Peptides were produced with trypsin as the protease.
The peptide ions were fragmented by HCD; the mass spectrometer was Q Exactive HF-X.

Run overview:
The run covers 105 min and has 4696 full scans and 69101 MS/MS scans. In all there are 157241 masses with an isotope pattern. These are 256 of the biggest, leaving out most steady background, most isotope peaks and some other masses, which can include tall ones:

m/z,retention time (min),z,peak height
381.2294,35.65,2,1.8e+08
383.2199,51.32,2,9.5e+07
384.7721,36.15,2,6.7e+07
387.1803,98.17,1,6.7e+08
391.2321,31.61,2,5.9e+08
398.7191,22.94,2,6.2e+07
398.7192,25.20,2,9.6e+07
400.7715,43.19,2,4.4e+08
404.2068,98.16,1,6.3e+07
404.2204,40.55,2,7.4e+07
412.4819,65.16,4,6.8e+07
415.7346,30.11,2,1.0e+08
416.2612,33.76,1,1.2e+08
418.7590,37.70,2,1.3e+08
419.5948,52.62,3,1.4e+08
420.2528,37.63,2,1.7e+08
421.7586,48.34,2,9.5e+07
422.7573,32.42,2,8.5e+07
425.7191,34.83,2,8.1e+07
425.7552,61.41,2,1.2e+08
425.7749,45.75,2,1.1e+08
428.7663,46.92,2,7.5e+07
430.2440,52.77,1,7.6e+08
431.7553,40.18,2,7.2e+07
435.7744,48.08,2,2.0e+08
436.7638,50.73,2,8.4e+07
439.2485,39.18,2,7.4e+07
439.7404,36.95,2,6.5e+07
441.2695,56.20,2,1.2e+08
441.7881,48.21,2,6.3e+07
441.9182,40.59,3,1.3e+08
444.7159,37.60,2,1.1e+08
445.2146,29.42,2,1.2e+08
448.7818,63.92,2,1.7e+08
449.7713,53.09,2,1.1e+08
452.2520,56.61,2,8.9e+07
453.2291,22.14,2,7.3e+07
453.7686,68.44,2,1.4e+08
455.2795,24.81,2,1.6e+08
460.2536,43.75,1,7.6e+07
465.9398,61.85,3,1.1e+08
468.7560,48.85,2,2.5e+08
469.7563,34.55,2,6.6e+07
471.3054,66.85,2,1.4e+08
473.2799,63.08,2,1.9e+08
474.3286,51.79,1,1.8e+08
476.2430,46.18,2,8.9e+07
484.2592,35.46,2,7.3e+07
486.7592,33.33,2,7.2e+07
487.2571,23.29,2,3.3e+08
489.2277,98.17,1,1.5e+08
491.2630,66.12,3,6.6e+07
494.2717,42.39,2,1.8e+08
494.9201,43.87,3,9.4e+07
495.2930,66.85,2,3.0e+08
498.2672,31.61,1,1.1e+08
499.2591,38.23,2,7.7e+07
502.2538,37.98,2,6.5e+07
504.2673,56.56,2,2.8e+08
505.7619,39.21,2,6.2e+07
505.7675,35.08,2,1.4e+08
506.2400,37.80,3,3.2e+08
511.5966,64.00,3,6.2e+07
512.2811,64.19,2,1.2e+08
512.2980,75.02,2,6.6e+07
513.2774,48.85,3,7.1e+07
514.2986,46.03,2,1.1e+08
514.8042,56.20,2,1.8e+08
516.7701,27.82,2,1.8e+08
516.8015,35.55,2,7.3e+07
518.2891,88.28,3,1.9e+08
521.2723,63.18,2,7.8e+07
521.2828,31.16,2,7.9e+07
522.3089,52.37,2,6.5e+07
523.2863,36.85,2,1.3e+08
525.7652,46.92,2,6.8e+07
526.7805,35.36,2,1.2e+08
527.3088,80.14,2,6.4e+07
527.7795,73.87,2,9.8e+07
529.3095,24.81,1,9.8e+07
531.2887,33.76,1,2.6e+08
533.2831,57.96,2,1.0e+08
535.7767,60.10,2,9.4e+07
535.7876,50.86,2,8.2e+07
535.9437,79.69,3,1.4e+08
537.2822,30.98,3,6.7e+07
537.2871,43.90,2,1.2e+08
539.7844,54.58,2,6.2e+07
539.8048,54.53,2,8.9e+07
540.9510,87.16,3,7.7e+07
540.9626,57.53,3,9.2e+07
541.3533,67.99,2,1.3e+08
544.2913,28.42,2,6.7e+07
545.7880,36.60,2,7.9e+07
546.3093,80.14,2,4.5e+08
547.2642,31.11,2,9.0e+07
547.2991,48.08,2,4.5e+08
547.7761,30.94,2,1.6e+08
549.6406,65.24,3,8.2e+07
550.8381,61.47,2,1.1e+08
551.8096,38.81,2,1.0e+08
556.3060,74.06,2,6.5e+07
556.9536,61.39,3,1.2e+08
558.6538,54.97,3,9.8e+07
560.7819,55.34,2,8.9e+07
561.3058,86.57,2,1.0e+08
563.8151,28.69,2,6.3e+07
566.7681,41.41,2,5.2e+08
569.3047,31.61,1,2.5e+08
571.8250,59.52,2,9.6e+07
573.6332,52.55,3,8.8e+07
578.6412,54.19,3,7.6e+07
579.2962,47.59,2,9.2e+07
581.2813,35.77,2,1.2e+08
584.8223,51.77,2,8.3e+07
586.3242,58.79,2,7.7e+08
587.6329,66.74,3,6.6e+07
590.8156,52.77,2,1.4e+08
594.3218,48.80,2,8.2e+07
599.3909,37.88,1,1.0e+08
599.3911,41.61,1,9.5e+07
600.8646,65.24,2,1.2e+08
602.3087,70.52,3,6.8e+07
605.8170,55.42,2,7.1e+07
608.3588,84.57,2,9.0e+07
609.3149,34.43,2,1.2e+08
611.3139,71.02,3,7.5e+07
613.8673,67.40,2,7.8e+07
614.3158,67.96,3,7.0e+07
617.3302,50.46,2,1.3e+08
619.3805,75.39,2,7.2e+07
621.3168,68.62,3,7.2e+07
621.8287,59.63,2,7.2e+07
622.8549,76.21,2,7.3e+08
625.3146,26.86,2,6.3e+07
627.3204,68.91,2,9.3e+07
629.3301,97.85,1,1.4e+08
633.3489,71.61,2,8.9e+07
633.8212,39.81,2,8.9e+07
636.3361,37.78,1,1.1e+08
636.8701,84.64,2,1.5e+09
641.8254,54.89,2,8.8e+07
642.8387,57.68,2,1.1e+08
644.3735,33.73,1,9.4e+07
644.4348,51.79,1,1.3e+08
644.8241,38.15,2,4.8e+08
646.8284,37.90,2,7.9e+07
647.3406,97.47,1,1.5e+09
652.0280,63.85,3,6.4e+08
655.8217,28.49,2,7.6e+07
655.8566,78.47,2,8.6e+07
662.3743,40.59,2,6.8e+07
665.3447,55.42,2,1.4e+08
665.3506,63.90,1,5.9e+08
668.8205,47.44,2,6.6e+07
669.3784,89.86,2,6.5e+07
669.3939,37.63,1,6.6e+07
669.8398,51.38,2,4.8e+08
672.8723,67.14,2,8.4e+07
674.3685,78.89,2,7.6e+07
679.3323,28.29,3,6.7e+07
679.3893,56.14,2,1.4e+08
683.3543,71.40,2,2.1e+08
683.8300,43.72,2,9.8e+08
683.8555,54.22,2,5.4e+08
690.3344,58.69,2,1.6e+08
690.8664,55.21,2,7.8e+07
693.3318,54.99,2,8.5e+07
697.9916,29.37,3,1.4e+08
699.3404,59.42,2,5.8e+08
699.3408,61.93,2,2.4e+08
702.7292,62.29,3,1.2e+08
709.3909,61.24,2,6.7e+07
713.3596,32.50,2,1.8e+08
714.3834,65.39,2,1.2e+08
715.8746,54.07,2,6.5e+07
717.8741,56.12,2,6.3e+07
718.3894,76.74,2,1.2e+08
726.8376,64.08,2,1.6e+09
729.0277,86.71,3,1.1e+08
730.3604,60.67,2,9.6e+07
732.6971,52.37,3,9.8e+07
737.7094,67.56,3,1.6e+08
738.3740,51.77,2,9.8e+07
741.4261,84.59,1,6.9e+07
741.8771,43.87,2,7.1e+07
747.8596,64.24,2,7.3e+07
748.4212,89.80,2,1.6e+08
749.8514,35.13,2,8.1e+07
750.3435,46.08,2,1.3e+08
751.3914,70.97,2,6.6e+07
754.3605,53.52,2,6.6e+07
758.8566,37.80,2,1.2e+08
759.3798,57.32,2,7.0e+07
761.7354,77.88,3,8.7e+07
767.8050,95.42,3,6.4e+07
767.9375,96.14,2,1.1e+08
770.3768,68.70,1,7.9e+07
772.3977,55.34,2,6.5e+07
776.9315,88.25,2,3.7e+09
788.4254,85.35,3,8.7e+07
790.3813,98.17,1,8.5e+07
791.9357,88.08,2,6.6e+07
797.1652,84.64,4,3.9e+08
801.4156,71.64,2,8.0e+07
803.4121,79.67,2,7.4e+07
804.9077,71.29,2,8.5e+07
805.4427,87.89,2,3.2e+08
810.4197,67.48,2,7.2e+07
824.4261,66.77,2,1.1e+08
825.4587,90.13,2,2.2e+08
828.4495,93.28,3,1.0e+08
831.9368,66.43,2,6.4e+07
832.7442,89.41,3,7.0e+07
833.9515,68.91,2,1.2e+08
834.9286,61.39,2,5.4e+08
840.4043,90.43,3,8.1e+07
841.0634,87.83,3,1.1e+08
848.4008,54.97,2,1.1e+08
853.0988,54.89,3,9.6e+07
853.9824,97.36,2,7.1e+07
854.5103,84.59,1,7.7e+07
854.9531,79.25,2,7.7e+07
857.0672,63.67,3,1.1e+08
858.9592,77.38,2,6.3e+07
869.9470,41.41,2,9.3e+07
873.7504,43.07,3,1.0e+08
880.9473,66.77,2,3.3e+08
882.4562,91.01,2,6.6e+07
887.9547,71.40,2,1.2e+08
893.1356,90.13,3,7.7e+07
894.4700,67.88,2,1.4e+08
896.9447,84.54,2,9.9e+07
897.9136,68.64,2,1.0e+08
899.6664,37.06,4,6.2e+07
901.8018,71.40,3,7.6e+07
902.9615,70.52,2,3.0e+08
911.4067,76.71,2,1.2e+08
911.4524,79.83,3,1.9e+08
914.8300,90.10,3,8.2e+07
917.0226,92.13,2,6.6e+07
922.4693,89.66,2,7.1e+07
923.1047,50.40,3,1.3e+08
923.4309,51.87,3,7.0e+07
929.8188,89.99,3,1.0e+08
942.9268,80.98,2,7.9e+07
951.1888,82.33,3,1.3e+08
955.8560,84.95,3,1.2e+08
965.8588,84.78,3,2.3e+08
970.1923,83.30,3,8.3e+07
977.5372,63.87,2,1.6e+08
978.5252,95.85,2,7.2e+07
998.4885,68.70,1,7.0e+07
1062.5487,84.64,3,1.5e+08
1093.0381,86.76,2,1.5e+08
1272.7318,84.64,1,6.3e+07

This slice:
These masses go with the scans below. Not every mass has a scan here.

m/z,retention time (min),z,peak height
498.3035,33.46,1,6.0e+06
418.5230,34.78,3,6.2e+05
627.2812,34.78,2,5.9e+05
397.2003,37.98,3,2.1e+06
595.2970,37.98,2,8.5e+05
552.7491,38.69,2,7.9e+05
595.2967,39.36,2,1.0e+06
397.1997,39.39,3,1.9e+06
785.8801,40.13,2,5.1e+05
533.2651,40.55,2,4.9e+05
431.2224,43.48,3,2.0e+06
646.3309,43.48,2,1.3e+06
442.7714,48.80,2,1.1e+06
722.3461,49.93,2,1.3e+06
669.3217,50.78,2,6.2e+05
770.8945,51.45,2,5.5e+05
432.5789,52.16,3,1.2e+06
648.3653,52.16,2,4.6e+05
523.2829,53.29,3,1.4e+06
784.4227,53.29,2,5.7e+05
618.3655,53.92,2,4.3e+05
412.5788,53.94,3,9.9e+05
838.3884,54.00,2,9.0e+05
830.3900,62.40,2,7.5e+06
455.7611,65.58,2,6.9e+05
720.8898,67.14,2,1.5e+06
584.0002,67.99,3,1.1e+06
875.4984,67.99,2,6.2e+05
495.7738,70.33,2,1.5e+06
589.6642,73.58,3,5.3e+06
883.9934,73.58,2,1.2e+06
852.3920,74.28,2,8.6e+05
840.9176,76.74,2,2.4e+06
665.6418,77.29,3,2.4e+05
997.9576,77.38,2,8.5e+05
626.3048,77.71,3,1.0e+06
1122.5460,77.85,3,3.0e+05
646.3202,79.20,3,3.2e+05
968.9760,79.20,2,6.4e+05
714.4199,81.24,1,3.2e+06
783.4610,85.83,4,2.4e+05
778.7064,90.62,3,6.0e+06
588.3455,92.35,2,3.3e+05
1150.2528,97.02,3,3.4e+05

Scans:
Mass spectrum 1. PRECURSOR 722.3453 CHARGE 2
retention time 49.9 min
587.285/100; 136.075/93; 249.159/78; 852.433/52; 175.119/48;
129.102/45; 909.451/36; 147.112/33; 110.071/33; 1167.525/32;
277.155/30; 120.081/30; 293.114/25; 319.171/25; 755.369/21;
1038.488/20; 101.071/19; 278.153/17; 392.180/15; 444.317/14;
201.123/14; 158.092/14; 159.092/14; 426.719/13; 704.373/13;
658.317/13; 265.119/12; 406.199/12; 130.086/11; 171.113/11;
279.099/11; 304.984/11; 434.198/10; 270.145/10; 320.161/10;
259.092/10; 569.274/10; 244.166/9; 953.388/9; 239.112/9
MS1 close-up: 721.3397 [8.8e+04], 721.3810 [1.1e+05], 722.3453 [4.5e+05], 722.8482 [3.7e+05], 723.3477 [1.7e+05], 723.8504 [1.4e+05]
Plausible peptides:
1) IYEEGPPAPPDMK (confidence 0.99)
Ion assignments: 129.102 (y1-18) | 130.086 (y1-17) | 136.075 (immonium Y) | 147.112 (y1) | 249.159 (a2) | 259.092 (internal EE) | 265.119 (internal YE-28) | 277.155 (b2) | 278.153 (y2) | 293.114 (internal YE) | 406.199 (b3) | 426.719 (y8^2) | 569.274 (y5-18) | 587.285 (y5) | 658.317 (y6) | 755.369 (y7) | 852.433 (y8) | 909.451 (y9) | 1038.488 (y10) | 1167.525 (y11)

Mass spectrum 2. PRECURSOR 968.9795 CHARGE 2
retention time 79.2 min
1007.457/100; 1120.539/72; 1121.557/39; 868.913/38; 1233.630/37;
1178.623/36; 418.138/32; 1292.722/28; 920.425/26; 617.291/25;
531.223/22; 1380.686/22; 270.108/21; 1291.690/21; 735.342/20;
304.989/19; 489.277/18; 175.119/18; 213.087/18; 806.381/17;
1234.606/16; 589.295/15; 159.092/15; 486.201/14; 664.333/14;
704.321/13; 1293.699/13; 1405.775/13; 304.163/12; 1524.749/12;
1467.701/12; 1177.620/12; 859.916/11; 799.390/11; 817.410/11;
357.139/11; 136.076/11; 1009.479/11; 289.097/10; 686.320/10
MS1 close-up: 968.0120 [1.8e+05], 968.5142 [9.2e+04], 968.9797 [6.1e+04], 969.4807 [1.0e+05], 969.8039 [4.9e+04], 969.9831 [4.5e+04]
Plausible peptides:
1) LSPDGSFLLSNAMDNTVR (confidence 0.99)
Ion assignments: 175.119 (y1) | 213.087 (internal PD) | 270.108 (internal PDG) | 357.139 (internal SPDG) | 489.277 (y4) | 617.291 (internal PDGSFL) | 686.320 (b7-18) | 704.321 (b7) | 735.342 (y6) | 799.390 (b8-18) | 806.381 (y7) | 817.410 (b8) | 859.916 (y16-18^2) | 868.913 (y16^2) | 920.425 (y8) | 1007.457 (y9) | 1120.539 (y10) | 1233.630 (y11) | 1380.686 (y12) | 1467.701 (y13) | 1524.749 (y14)

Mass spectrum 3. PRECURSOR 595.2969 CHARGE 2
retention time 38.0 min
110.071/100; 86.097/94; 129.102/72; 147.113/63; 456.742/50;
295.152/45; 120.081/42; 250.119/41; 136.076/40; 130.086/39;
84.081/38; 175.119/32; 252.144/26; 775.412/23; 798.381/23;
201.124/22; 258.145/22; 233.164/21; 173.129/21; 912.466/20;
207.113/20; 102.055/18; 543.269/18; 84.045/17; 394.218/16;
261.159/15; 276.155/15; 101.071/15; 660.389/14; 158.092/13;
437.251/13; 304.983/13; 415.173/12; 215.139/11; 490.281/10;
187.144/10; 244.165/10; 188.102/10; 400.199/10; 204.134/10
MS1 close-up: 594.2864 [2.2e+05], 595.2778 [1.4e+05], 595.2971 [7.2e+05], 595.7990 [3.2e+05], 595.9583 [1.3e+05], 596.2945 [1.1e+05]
Plausible peptides:
1) NYHN(+0.98)GLTLEK (confidence 0.99)
Ion assignments: 84.045 (immonium E-18) | 84.081 (immonium K-17) | 86.097 (immonium L/I) | 102.055 (immonium E) | 110.071 (immonium H) | 129.102 (y1-18) | 130.086 (y1-17) | 136.076 (immonium Y) | 147.113 (y1) | 187.144 (internal LT-28) | 215.139 (internal LT) | 250.119 (a2) | 258.145 (y2-18) | 276.155 (y2) | 415.173 (b3) | 456.742 (y8^2) | 490.281 (y4) | 660.389 (y6) | 775.412 (y7) | 912.466 (y8)

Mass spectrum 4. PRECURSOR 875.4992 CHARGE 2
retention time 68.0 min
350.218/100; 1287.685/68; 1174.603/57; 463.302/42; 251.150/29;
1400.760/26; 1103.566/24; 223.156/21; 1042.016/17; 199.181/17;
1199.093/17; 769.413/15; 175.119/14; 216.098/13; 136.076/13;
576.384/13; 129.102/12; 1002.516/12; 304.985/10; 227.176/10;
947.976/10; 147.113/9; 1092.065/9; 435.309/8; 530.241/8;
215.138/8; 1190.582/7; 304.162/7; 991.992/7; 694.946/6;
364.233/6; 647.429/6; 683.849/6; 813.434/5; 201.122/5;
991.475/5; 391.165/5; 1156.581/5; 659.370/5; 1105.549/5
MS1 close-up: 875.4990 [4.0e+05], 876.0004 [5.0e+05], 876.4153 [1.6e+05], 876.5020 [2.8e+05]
Plausible peptides:
1) VLHIIATTNQLIEER (confidence 0.99)
Ion assignments: 175.119 (y1) | 199.181 (internal II-28) | 216.098 (internal TN) | 223.156 (internal LH-28) | 227.176 (internal II) | 251.150 (internal LH) | 304.162 (y2) | 350.218 (b3) | 364.233 (internal LHI) | 435.309 (a4) | 463.302 (b4) | 576.384 (b5) | 647.429 (b6) | 659.370 (y5) | 769.413 (y13^2) | 1002.516 (y8) | 1103.566 (y9) | 1156.581 (y10-18) | 1174.603 (y10) | 1287.685 (y11) | 1400.760 (y12)

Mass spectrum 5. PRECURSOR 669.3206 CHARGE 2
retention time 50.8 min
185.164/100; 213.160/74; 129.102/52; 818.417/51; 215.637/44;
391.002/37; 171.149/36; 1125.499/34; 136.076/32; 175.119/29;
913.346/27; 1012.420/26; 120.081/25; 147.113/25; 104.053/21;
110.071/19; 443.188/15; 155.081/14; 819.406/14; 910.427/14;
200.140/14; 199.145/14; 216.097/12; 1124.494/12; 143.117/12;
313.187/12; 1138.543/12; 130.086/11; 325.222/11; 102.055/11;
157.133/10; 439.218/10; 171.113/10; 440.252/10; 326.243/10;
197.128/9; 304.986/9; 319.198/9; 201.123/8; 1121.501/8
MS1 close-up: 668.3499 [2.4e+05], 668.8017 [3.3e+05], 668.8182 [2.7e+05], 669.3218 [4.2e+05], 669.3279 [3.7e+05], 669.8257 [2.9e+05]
Plausible peptides:
1) IVIVDDEDYEK (confidence 0.90)
Ion assignments: 102.055 (immonium E) | 129.102 (y1-18) | 130.086 (y1-17) | 136.076 (immonium Y) | 147.113 (y1) | 185.164 (a2) | 213.160 (b2) | 326.243 (b3) | 439.218 (y3) | 913.346 (y7) | 1125.499 (y9)

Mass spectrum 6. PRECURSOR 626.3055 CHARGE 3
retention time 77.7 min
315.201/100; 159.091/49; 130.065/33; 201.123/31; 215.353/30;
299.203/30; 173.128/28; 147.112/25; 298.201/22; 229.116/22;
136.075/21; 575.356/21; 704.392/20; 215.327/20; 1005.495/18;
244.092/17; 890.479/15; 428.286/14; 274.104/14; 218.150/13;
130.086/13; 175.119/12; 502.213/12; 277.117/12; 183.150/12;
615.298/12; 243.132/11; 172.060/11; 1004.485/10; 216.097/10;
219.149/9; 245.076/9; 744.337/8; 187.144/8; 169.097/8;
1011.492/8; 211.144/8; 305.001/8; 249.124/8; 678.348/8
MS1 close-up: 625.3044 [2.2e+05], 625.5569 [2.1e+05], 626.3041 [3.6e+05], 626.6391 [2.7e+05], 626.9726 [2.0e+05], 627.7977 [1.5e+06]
Plausible peptides: not identified

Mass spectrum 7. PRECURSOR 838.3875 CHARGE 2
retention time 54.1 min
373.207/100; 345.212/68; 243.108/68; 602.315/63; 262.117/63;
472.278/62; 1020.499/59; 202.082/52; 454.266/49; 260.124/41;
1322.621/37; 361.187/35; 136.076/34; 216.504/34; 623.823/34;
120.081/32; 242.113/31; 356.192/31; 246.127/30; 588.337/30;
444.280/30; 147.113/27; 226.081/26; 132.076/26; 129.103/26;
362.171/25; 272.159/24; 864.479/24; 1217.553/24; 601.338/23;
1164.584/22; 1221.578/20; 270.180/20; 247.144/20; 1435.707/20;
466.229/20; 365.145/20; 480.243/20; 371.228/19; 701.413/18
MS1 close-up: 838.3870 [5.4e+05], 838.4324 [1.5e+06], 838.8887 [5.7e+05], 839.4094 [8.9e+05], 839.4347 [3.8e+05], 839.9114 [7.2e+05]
Plausible peptides:
1) SNYM(+15.99)DGQYLAEQIK (confidence 0.99)
Ion assignments: 129.103 (y1-18) | 136.076 (immonium Y) | 147.113 (y1) | 202.082 (b2) | 365.145 (b3) | 371.228 (y3-17) | 588.337 (y5) | 701.413 (y6) | 864.479 (y7) | 1164.584 (y10)

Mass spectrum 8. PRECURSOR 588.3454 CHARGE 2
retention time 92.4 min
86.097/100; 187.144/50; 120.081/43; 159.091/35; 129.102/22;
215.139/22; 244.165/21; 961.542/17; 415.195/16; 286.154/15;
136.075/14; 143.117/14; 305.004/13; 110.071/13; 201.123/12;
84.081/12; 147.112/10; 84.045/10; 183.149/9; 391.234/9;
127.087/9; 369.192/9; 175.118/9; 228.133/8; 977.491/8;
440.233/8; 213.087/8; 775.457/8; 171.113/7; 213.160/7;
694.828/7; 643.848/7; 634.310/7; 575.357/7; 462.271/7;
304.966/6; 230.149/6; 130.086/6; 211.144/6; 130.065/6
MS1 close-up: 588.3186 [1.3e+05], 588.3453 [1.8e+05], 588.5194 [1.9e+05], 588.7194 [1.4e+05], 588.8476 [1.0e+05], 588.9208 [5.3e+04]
Plausible peptides:
1) TLWSLIAFPK (confidence 0.99)
Ion assignments: 84.081 (immonium K-17) | 86.097 (immonium L/I) | 120.081 (immonium F) | 129.102 (y1-18) | 130.086 (y1-17) | 147.112 (y1) | 159.091 (immonium W) | 187.144 (a2) | 201.123 (internal SL) | 215.139 (b2) | 244.165 (y2) | 391.234 (y3) | 462.271 (y4) | 575.357 (y5) | 961.542 (y8)

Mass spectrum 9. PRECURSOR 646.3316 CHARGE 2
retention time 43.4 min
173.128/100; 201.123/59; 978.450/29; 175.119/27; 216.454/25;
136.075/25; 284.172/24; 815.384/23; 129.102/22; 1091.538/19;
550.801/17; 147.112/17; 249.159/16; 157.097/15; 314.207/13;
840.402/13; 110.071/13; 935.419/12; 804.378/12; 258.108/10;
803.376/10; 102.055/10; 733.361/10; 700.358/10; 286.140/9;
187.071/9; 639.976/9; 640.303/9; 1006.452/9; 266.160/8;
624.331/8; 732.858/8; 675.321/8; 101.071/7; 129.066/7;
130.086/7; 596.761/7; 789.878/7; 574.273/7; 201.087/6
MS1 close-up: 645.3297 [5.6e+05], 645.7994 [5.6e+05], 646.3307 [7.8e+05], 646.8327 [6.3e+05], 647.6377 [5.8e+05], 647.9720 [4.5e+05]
Plausible peptides:
1) SILYDDSTIHK (confidence 0.99)
Ion assignments: 110.071 (immonium H) | 129.102 (y1-18) | 130.086 (y1-17) | 136.075 (immonium Y) | 147.112 (y1) | 173.128 (a2) | 201.123 (b2) | 266.160 (y2-18) | 284.172 (y2) | 314.207 (b3) | 700.358 (y6) | 815.384 (y7) | 978.450 (y8) | 1091.538 (y9)

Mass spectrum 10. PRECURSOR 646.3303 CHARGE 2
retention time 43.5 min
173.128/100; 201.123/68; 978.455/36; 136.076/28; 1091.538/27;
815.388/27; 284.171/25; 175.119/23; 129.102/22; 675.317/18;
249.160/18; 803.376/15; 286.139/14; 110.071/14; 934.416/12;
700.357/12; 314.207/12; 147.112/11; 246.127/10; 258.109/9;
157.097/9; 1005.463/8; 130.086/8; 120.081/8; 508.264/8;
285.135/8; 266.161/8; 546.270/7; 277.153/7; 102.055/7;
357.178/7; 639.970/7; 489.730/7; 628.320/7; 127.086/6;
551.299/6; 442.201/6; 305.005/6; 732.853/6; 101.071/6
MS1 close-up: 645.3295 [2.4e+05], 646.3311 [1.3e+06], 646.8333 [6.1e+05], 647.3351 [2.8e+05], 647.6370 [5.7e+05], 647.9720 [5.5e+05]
The same precursor as scan 9 and at about the same time. The peaks in common include scan 9's b2, b3, y1, y2, y6, y7, y8 and y9.
Plausible peptides:
1) SILYDDSTIHK (confidence 0.99)
Ion assignments: 110.071 (immonium H) | 129.102 (y1-18) | 130.086 (y1-17) | 136.076 (immonium Y) | 147.112 (y1) | 173.128 (a2) | 201.123 (b2) | 249.160 (internal LY-28) | 266.161 (y2-18) | 277.153 (internal LY) | 284.171 (y2) | 314.207 (b3) | 489.730 (y8^2) | 546.270 (y9^2) | 700.357 (y6) | 815.388 (y7) | 978.455 (y8) | 1091.538 (y9)

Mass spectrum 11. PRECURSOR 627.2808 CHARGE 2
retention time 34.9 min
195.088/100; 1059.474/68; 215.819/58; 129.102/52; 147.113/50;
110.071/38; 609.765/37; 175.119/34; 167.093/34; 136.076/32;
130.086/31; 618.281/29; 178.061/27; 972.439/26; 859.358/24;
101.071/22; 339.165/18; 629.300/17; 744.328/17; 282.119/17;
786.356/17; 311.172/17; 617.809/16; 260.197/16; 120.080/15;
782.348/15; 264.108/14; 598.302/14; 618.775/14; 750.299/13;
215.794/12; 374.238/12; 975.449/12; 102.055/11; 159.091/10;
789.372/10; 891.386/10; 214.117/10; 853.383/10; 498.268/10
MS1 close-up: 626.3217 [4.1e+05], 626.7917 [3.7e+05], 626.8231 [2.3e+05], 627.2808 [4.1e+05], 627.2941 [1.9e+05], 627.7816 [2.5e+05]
Plausible peptides:
1) GHSLDDAYYGR (confidence 0.99)
Ion assignments: 110.071 (immonium H) | 136.076 (immonium Y) | 167.093 (a2) | 175.119 (y1) | 195.088 (b2) | 264.108 (b3-18) | 282.119 (b3) | 618.281 (precursor-18^2) | 629.300 (y5) | 744.328 (y6) | 859.358 (b8) | 972.439 (y8) | 1059.474 (y9)

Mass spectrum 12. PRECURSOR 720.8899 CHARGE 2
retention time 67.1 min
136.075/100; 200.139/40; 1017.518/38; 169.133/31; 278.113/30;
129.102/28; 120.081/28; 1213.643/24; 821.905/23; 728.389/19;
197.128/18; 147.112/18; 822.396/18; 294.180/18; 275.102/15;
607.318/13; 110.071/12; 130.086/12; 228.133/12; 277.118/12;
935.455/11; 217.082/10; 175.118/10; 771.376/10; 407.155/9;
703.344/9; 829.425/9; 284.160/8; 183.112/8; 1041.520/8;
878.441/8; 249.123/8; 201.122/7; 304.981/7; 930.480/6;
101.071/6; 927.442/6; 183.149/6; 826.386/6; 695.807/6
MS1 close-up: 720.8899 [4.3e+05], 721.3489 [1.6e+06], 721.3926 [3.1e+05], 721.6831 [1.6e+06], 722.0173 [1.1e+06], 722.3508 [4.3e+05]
Plausible peptides:
1) NLPVSTTPDDILR (confidence 0.99)
Ion assignments: 175.118 (y1) | 200.139 (a2) | 228.133 (b2) | 284.160 (internal PVS) | 607.318 (y11^2) | 728.389 (y6) | 829.425 (y7) | 930.480 (y8) | 1017.518 (y9) | 1213.643 (y11)

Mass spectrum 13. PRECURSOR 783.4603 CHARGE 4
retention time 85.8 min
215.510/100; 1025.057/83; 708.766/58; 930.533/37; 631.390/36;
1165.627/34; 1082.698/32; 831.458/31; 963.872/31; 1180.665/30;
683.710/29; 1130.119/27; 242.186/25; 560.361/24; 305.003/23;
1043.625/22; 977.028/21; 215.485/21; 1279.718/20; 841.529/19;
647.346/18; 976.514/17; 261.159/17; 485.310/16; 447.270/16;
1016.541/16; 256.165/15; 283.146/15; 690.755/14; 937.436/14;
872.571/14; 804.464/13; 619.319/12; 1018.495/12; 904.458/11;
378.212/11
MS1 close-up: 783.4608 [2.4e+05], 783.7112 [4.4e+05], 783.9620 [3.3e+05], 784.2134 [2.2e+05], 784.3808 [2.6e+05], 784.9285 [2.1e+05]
Plausible peptides:
1) LKPIVHIAPIPTNESQLVHLVAITQSGVR (confidence 0.90)
Ion assignments: 242.186 (b2) | 447.270 (internal PIVH) | 485.310 (b9^2) | 631.390 (internal PIVHIA) | 647.346 (y6) | 683.710 (y19^3) | 804.464 (y15^2) | 831.458 (y8) | 872.571 (b8) | 930.533 (y9) | 963.872 (y27^3) | 976.514 (y18^2) | 1016.541 (y19-17^2) | 1025.057 (y19^2) | 1043.625 (y10) | 1082.698 (b10) | 1130.119 (y21^2) | 1165.627 (y22^2) | 1180.665 (y11) | 1279.718 (y12)

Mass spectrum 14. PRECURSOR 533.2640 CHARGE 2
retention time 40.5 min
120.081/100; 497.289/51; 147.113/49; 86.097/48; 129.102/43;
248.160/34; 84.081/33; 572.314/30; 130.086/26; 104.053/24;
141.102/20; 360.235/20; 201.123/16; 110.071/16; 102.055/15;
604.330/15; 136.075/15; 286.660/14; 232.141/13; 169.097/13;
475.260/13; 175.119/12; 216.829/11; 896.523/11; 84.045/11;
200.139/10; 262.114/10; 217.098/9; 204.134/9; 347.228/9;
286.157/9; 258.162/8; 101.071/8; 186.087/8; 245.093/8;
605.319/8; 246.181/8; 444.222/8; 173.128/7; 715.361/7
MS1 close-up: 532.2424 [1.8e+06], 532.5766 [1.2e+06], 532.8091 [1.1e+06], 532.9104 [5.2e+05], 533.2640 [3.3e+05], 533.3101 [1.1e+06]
Plausible peptides: no confident match

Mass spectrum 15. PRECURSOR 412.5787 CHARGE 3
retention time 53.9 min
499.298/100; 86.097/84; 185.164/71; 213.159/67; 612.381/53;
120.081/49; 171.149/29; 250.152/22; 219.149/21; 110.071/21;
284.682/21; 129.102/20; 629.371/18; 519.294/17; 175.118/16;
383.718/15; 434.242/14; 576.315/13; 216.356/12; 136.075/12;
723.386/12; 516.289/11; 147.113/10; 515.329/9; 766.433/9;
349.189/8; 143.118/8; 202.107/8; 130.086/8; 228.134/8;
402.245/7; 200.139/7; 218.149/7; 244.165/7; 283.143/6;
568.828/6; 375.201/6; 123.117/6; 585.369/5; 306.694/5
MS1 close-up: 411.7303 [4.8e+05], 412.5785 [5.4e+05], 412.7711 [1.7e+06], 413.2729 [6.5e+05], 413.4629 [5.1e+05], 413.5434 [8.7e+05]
Plausible peptides:
1) VVGLTHLNLNR (confidence 0.99)
Ion assignments: 86.097 (immonium L/I) | 110.071 (immonium H) | 171.149 (a2) | 175.118 (y1) | 375.201 (y6-17^2) | 383.718 (y6^2) | 402.245 (y3) | 434.242 (y7^2) | 516.289 (y4) | 519.294 (y9^2) | 568.828 (y10^2) | 629.371 (y5) | 766.433 (y6)

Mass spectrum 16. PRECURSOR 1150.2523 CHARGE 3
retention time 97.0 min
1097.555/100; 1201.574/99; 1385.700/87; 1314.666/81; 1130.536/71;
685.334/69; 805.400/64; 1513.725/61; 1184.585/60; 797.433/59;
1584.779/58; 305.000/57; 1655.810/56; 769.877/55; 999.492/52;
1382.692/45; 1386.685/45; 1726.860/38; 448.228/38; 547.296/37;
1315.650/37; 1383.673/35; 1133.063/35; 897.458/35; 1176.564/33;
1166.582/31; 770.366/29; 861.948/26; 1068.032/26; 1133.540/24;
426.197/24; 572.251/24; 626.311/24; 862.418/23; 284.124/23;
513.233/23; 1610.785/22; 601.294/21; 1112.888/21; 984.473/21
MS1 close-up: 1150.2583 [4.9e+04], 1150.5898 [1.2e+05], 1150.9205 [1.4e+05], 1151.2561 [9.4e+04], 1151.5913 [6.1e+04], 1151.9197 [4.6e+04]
Plausible peptides:
1) LPSGLGC(+57.02)PTTISPEGAALAAAQALAMSDHIVWSR (confidence 0.85)
Ion assignments: 284.124 (internal PEG) | 426.197 (internal PEGAA) | 448.228 (y3) | 547.296 (y4) | 601.294 (y10^2) | 685.334 (b7) | 797.433 (y6) | 984.473 (b10) | 999.492 (y8) | 1097.555 (b11) | 1130.536 (y9) | 1133.063 (y22^2) | 1166.582 (b12-18) | 1176.564 (y23^2) | 1184.585 (b12) | 1201.574 (y10) | 1314.666 (y11) | 1382.692 (y27^2) | 1385.700 (y12) | 1386.685 (b29-17^2) | 1513.725 (y13) | 1584.779 (y14) | 1610.785 (y32-18^2) | 1655.810 (y15) | 1726.860 (y16)

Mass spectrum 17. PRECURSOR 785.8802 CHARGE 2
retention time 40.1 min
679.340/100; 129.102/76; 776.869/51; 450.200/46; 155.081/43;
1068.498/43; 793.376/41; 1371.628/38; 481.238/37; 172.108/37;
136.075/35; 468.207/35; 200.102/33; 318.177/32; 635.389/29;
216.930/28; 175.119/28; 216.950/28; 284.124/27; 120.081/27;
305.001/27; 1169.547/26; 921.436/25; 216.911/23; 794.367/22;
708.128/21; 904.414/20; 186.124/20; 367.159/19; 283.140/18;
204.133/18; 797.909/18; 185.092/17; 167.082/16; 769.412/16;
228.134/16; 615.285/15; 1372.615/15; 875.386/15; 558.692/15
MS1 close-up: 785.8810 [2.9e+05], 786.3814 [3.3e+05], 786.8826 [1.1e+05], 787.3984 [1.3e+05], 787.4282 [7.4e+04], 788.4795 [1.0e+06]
Plausible peptides:
1) QATTTFQNPTYGGKG (confidence 0.99)
Ion assignments: 120.081 (immonium F) | 136.075 (immonium Y) | 172.108 (a2) | 186.124 (y2-18) | 200.102 (b2) | 204.133 (y2) | 283.140 (b3-18) | 284.124 (b3-17) | 318.177 (y4) | 481.238 (y5) | 679.340 (y7) | 776.869 (precursor-18^2) | 793.376 (y8) | 875.386 (b8-17) | 904.414 (y9-17) | 921.436 (y9) | 1068.498 (y10) | 1169.547 (y11) | 1371.628 (y13)

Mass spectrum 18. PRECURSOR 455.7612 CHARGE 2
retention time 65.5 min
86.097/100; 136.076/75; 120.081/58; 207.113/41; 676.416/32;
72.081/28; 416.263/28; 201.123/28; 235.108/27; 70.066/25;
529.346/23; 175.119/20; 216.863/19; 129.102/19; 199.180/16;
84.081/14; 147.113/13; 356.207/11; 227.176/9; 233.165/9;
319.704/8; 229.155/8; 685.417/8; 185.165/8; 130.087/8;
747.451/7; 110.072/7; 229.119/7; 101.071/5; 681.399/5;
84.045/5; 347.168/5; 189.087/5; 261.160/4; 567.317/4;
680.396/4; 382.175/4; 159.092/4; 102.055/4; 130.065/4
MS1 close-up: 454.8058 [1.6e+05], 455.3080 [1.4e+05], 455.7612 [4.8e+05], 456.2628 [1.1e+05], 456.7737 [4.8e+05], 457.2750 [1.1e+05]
Plausible peptides:
1) YAFLGAIR (confidence 0.99)
Ion assignments: 86.097 (immonium L/I) | 120.081 (immonium F) | 136.076 (immonium Y) | 175.119 (y1) | 207.113 (a2) | 233.165 (internal FL-28) | 235.108 (b2) | 261.160 (internal FL) | 382.175 (b3) | 416.263 (y4) | 529.346 (y5) | 676.416 (y6) | 747.451 (y7)

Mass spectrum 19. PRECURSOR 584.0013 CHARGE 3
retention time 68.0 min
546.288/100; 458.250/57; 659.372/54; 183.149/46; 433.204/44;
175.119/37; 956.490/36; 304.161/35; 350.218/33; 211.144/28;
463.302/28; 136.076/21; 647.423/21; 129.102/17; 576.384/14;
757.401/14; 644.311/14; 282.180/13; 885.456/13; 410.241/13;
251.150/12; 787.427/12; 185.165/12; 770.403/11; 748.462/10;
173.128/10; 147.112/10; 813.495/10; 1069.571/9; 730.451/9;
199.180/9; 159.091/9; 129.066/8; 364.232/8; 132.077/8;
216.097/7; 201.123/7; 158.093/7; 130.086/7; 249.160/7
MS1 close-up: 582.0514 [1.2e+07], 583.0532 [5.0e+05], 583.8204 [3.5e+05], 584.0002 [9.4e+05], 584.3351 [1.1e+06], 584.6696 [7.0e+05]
The same neutral mass as scan 4, in a different charge state and at about the same time. The peaks in common include scan 4's b3, b4, b5, b6, y1, y2 and y5.
Plausible peptides:
1) VLHIIATTNQLIEER (confidence 0.99)
Ion assignments: 158.093 (y1-17) | 175.119 (y1) | 185.165 (a2) | 216.097 (internal TN) | 251.150 (internal LH) | 304.161 (y2) | 350.218 (b3) | 364.232 (internal LHI) | 433.204 (y3) | 463.302 (b4) | 546.288 (y4) | 576.384 (b5) | 647.423 (b6) | 659.372 (y5) | 770.403 (y6-17) | 787.427 (y6)
Looks chimeric with: PLAQLADPWR [z=2] - 211.144 (b2) | 282.180 (b3) | 410.241 (b4) | 458.250 (y3) | 644.311 (y5) | 757.401 (y6) | 885.456 (y7) | 956.490 (y8) | 1069.571 (y9)

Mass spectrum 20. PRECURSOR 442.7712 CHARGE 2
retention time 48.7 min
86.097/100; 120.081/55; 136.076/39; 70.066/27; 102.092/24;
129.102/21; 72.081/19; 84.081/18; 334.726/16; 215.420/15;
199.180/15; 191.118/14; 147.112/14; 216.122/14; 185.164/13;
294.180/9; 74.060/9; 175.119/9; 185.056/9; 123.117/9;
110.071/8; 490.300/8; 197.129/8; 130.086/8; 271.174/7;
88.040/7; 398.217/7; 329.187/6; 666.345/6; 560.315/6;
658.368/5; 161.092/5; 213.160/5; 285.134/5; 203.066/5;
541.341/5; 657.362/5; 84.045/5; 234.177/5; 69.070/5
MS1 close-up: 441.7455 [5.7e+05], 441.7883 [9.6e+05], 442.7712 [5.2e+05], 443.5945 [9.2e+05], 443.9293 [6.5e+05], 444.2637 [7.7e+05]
Plausible peptides:
1) ILFHINK (confidence 0.30)
Ion assignments: 84.081 (immonium K-17) | 86.097 (immonium L/I) | 110.071 (immonium H) | 120.081 (immonium F) | 129.102 (y1-18) | 130.086 (y1-17) | 147.112 (y1) | 199.180 (a2) | 398.217 (internal LFH) | 658.368 (y5)

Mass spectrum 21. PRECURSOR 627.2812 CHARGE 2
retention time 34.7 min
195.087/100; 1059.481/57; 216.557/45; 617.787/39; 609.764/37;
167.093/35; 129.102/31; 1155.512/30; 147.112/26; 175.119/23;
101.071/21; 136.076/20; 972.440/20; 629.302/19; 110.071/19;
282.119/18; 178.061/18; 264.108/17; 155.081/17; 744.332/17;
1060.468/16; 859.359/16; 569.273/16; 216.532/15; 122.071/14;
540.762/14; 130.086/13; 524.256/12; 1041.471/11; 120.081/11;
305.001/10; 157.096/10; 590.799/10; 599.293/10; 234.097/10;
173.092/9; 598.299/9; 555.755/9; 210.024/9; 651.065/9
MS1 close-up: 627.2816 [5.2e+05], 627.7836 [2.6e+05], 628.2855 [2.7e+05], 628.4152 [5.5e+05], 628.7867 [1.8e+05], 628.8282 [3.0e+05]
Same precursor as scan 11 and at about the same time. Shared peaks include that scan's b2, b3, b8, y1, y5, y6, y8 and y9.
Plausible peptides:
1) GHSLDDAYYGR (confidence 0.99)
Ion assignments: 110.071 (immonium H) | 136.076 (immonium Y) | 167.093 (a2) | 175.119 (y1) | 195.087 (b2) | 264.108 (b3-18) | 282.119 (b3) | 629.302 (y5) | 744.332 (y6) | 859.359 (b8) | 972.440 (y8) | 1041.471 (y9-18) | 1059.481 (y9)

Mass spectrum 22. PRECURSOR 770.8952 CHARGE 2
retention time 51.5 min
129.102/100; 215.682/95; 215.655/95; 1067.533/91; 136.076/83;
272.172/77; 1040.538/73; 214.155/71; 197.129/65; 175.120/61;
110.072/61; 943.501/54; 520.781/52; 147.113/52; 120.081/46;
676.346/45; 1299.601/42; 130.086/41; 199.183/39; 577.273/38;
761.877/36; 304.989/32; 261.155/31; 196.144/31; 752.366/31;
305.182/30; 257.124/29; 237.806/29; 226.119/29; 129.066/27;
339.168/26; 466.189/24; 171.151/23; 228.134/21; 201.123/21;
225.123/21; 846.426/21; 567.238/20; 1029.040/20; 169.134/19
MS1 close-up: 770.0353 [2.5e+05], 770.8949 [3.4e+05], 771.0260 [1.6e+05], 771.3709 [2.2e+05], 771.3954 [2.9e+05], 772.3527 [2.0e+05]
Plausible peptides:
1) QIDSGPPGLVC(+57.02)GVNK (confidence 0.99)
Ion assignments: 129.102 (y1-18) | 130.086 (y1-17) | 147.113 (y1) | 214.155 (a2) | 225.123 (b2-17) | 261.155 (y2) | 339.168 (b3-18) | 520.781 (y10^2) | 577.273 (y5) | 676.346 (y6) | 752.366 (b8) | 761.877 (precursor-18^2) | 943.501 (y9) | 1040.538 (y10)

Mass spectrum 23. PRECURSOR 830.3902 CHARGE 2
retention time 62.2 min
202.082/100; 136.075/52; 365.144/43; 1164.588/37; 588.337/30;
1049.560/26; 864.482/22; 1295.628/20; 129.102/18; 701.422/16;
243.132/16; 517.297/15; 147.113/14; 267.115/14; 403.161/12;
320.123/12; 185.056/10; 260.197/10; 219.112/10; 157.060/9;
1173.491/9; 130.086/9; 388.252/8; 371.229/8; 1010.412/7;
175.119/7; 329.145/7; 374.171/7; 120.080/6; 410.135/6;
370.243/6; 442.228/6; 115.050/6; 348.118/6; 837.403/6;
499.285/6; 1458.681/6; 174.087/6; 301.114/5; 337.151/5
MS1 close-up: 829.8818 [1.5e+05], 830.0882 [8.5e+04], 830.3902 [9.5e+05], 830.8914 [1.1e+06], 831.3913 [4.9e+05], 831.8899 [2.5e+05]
Relative to scan 7, this peptide measures about 15.99 Da lighter. Shared peaks include scan 7's b2, b3, y1, y5, y6, y7 and y10.
Plausible peptides:
1) SNYMDGQYLAEQIK (confidence 0.99)
Ion assignments: 129.102 (y1-18) | 130.086 (y1-17) | 136.075 (immonium Y) | 147.113 (y1) | 174.087 (a2) | 185.056 (b2-17) | 202.082 (b2) | 260.197 (y2) | 301.114 (internal DGQ) | 329.145 (internal AEQ) | 337.151 (a3) | 348.118 (b3-17) | 365.144 (b3) | 370.243 (y3-18) | 371.229 (y3-17) | 388.252 (y3) | 410.135 (internal YMD) | 442.228 (internal LAEQ) | 499.285 (y4-18) | 517.297 (y4) | 588.337 (y5) | 701.422 (y6) | 864.482 (y7) | 1049.560 (y9) | 1164.588 (y10) | 1295.628 (y11) | 1458.681 (y12)

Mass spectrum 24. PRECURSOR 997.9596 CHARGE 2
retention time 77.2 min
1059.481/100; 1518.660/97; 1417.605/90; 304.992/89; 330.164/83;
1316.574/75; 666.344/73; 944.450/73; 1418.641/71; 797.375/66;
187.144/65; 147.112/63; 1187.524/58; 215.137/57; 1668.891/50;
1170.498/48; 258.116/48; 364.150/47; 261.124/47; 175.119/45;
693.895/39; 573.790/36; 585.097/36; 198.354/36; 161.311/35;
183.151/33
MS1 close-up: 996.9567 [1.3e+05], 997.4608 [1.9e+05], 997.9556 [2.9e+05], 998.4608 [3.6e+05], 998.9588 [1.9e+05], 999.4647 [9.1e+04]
Plausible peptides:
1) ITDFTTEQDFMGSEFVK (confidence 0.99)
Ion assignments: 147.112 (y1) | 187.144 (a2) | 215.137 (b2) | 330.164 (b3) | 364.150 (internal TDF) | 666.344 (y6) | 797.375 (y7) | 944.450 (y8) | 1059.481 (y9) | 1170.498 (y10-17) | 1187.524 (y10) | 1316.574 (y11) | 1417.605 (y12) | 1518.660 (y13)

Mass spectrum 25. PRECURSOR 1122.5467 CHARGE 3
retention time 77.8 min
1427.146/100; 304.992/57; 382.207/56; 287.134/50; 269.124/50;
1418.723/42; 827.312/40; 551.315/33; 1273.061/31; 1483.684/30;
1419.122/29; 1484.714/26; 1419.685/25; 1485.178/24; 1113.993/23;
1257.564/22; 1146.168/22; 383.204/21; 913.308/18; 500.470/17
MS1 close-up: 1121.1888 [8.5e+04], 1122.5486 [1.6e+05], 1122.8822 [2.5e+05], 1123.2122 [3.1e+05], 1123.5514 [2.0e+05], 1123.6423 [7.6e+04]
Plausible peptides:
1) GQTILPIEWTNQHGC(+57.02)GHGDLNC(+57.02)NIVLQYK (confidence 0.60)
Ion assignments: 269.124 (b3-18) | 287.134 (b3) | 382.207 (b4-18) | 551.315 (y4) | 1113.993 (y19^2) | 1257.564 (y21^2) | 1418.723 (y12-18) | 1419.685 (y12-17) | 1427.146 (y24^2) | 1483.684 (y25^2)

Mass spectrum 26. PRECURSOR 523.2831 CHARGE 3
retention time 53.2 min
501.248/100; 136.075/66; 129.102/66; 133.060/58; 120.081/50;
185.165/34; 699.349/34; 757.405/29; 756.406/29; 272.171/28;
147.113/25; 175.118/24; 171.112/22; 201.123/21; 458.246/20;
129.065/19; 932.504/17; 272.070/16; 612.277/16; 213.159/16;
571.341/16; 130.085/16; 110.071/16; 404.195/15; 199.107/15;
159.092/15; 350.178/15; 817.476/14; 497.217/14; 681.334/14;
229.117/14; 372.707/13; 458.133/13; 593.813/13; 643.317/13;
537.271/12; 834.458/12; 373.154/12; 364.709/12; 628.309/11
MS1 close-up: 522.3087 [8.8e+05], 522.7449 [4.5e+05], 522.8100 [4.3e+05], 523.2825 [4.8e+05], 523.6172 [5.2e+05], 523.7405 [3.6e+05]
Plausible peptides:
1) LKPC(+57.02)GSILPTPPC(+57.02)K (confidence 0.90)
Ion assignments: 129.102 (y1-18) | 130.085 (y1-17) | 147.113 (y1) | 350.178 (y6^2) | 404.195 (y3) | 501.248 (y4) | 628.309 (internal PC(+57.02)GSIL) | 643.317 (b6) | 681.334 (y6-18) | 699.349 (y6) | 756.406 (b7)

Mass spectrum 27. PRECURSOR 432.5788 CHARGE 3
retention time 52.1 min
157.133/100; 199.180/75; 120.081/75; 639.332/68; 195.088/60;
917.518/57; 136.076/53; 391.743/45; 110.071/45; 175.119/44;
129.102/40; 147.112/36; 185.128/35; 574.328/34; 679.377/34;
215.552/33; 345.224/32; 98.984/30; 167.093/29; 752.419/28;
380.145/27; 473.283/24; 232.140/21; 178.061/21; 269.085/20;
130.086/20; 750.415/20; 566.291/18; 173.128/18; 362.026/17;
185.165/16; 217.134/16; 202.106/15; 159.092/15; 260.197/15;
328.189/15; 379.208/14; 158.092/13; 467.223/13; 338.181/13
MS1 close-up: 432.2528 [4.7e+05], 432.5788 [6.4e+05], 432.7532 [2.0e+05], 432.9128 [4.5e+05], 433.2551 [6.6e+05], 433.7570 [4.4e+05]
Plausible peptides:
1) AIGHPFVTQLGR (confidence 0.99)
Ion assignments: 110.071 (immonium H) | 120.081 (immonium F) | 157.133 (a2) | 158.092 (y1-17) | 175.119 (y1) | 185.128 (b2) | 232.140 (y2) | 345.224 (y3) | 379.208 (b4) | 473.283 (y4) | 574.328 (y5) | 917.518 (y8)

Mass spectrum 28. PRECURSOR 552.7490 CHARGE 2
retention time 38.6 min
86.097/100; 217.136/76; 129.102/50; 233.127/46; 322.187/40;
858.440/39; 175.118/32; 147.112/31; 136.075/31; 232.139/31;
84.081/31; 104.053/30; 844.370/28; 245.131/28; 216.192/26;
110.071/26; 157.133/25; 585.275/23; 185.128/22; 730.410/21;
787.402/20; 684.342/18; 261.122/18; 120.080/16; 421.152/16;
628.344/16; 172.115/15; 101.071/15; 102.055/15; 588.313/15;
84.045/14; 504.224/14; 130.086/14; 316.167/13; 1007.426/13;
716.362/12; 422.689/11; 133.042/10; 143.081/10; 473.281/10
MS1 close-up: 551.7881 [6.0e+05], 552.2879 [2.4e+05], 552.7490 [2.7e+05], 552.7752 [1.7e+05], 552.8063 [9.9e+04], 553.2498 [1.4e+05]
Plausible peptides:
1) PYC(+57.02)VTHDGR (confidence 0.99)
Ion assignments: 110.071 (immonium H) | 133.042 (immonium C(cam)) | 136.075 (immonium Y) | 175.118 (y1) | 232.139 (y2) | 233.127 (a2) | 261.122 (b2) | 421.152 (b3) | 422.689 (y7^2) | 504.224 (y8^2) | 585.275 (y5) | 684.342 (y6) | 844.370 (y7) | 1007.426 (y8)

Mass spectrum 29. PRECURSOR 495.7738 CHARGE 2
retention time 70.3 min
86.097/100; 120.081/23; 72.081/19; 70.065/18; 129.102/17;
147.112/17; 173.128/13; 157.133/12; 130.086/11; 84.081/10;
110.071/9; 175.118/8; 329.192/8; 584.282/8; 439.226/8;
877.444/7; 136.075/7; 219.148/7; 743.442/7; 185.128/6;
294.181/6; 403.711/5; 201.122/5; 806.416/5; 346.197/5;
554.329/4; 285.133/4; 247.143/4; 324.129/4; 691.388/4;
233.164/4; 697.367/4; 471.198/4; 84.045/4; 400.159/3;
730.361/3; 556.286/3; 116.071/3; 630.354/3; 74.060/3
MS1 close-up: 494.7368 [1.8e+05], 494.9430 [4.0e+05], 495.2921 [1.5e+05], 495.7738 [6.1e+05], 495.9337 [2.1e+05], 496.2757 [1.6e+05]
Plausible peptides:
1) IADHFLFK (confidence 0.99)
Ion assignments: 84.081 (immonium K-17) | 86.097 (immonium L/I) | 110.071 (immonium H) | 120.081 (immonium F) | 129.102 (y1-18) | 130.086 (y1-17) | 147.112 (y1) | 157.133 (a2) | 185.128 (b2) | 285.133 (internal HF) | 294.181 (y2) | 324.129 (internal ADH) | 346.197 (y5^2) | 400.159 (internal DHF) | 403.711 (y6^2) | 439.226 (y7^2) | 471.198 (internal ADHF) | 554.329 (y4) | 556.286 (a5) | 584.282 (b5) | 691.388 (y5) | 697.367 (b6) | 806.416 (y6) | 877.444 (y7)

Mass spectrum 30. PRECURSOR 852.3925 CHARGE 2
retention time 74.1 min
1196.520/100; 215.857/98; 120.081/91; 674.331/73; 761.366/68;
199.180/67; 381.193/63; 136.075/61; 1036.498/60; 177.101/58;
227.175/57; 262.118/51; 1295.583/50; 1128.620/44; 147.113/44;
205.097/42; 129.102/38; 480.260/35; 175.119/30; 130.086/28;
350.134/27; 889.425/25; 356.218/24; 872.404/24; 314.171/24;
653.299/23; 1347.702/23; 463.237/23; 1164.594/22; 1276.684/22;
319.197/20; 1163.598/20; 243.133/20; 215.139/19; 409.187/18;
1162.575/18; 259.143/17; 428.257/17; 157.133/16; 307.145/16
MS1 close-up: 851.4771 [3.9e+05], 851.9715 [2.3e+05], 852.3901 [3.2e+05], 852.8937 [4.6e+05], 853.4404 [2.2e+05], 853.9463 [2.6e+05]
Plausible peptides:
1) GFGFVC(+57.02)FQSPEEATK (confidence 0.99)
Ion assignments: 120.081 (immonium F) | 129.102 (y1-18) | 130.086 (y1-17) | 147.113 (y1) | 177.101 (a2) | 205.097 (b2) | 262.118 (b3) | 319.197 (y3) | 381.193 (a4) | 409.187 (b4) | 674.331 (y6) | 761.366 (y7) | 872.404 (y8-17) | 889.425 (y8) | 1036.498 (y9) | 1196.520 (y10) | 1295.583 (y11)

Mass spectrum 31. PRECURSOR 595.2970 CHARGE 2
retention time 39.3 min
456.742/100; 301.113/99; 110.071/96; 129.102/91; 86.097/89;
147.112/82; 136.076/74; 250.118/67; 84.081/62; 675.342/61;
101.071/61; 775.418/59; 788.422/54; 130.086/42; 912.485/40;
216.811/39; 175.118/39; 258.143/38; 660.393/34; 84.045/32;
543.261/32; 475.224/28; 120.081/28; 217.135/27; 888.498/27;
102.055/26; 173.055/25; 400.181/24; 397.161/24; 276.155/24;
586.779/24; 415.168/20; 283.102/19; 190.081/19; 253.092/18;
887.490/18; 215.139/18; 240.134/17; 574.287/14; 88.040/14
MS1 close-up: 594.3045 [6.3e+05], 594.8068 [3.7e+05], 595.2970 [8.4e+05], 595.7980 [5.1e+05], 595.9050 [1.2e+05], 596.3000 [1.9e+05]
The same precursor as scan 3. Recurring here: scan 3's b3, y1, y2, y6, y7 and y8^2.
Plausible peptides:
1) NYHN(+0.98)GLTLEK (confidence 0.98)
Ion assignments: 84.045 (immonium E-18) | 84.081 (immonium K-17) | 86.097 (immonium L/I) | 102.055 (immonium E) | 110.071 (immonium H) | 129.102 (y1-18) | 130.086 (y1-17) | 136.076 (immonium Y) | 147.112 (y1) | 173.055 (internal N(+0.98)G) | 215.139 (internal LT) | 250.118 (a2) | 253.092 (internal HN(+0.98)) | 258.143 (y2-18) | 276.155 (y2) | 397.161 (b3-18) | 415.168 (b3) | 456.742 (y8^2) | 586.779 (precursor-17^2) | 660.393 (y6) | 775.418 (y7)

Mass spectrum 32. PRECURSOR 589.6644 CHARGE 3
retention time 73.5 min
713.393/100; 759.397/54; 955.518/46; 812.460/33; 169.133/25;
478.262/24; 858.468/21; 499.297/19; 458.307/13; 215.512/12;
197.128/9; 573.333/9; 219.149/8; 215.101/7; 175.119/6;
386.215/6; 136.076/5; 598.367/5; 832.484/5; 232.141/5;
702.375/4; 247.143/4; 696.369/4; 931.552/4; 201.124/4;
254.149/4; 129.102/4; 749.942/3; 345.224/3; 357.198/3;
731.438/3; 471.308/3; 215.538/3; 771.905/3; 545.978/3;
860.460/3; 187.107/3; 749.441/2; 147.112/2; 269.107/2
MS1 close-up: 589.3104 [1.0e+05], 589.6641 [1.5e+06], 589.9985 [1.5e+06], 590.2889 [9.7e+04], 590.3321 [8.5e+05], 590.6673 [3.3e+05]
Plausible peptides:
1) RTGAIVDVPVGEDILGR (confidence 0.99)
Ion assignments: 169.133 (internal VP-28) | 175.119 (y1) | 187.107 (internal VD-28) | 197.128 (internal VP) | 215.101 (internal VD) | 232.141 (y2) | 254.149 (internal PVG) | 345.224 (y3) | 357.198 (b7^2) | 386.215 (b4) | 458.307 (y4) | 478.262 (y9^2) | 499.297 (b5) | 573.333 (y5) | 598.367 (b6) | 696.369 (b7-17) | 702.375 (y6) | 713.393 (b7) | 759.397 (y7) | 812.460 (b8) | 858.468 (y8) | 955.518 (y9)

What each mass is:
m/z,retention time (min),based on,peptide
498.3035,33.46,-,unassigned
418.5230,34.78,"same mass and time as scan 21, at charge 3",GHSLDDAYYGR
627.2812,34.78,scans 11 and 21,GHSLDDAYYGR
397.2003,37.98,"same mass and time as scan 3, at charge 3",NYHN(+0.98)GLTLEK
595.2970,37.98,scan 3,NYHN(+0.98)GLTLEK
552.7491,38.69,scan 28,PYC(+57.02)VTHDGR
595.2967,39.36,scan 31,NYHN(+0.98)GLTLEK
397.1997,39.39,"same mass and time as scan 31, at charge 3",NYHN(+0.98)GLTLEK
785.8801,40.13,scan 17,QATTTFQNPTYGGKG
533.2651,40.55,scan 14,unassigned
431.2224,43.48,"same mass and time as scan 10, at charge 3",SILYDDSTIHK
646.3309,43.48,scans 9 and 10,SILYDDSTIHK
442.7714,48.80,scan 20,ILFHINK (only a guess)
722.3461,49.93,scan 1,IYEEGPPAPPDMK
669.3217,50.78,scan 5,IVIVDDEDYEK
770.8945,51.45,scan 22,QIDSGPPGLVC(+57.02)GVNK
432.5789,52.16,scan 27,AIGHPFVTQLGR
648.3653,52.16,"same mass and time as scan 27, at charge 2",AIGHPFVTQLGR
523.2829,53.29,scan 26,LKPC(+57.02)GSILPTPPC(+57.02)K
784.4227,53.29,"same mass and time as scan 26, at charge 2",LKPC(+57.02)GSILPTPPC(+57.02)K
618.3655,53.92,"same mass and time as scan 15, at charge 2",VVGLTHLNLNR
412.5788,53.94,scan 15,VVGLTHLNLNR
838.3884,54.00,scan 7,SNYM(+15.99)DGQYLAEQIK
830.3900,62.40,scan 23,SNYMDGQYLAEQIK
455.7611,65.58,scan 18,YAFLGAIR
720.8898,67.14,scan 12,NLPVSTTPDDILR
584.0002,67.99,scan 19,VLHIIATTNQLIEER
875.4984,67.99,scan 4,VLHIIATTNQLIEER
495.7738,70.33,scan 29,IADHFLFK
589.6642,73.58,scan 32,RTGAIVDVPVGEDILGR
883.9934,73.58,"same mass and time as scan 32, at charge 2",RTGAIVDVPVGEDILGR
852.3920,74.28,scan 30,GFGFVC(+57.02)FQSPEEATK
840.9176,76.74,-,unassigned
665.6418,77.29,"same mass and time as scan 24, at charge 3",ITDFTTEQDFMGSEFVK
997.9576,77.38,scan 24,ITDFTTEQDFMGSEFVK
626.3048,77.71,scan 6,unassigned
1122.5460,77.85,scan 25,GQTILPIEWTNQHGC(+57.02)GHGDLNC(+57.02)NIVLQYK (uncertain)
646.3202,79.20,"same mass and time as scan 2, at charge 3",LSPDGSFLLSNAMDNTVR
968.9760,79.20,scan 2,LSPDGSFLLSNAMDNTVR
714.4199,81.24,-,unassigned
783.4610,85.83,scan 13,LKPIVHIAPIPTNESQLVHLVAITQSGVR
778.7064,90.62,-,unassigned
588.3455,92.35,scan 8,TLWSLIAFPK
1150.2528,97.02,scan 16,LPSGLGC(+57.02)PTTISPEGAALAAAQALAMSDHIVWSR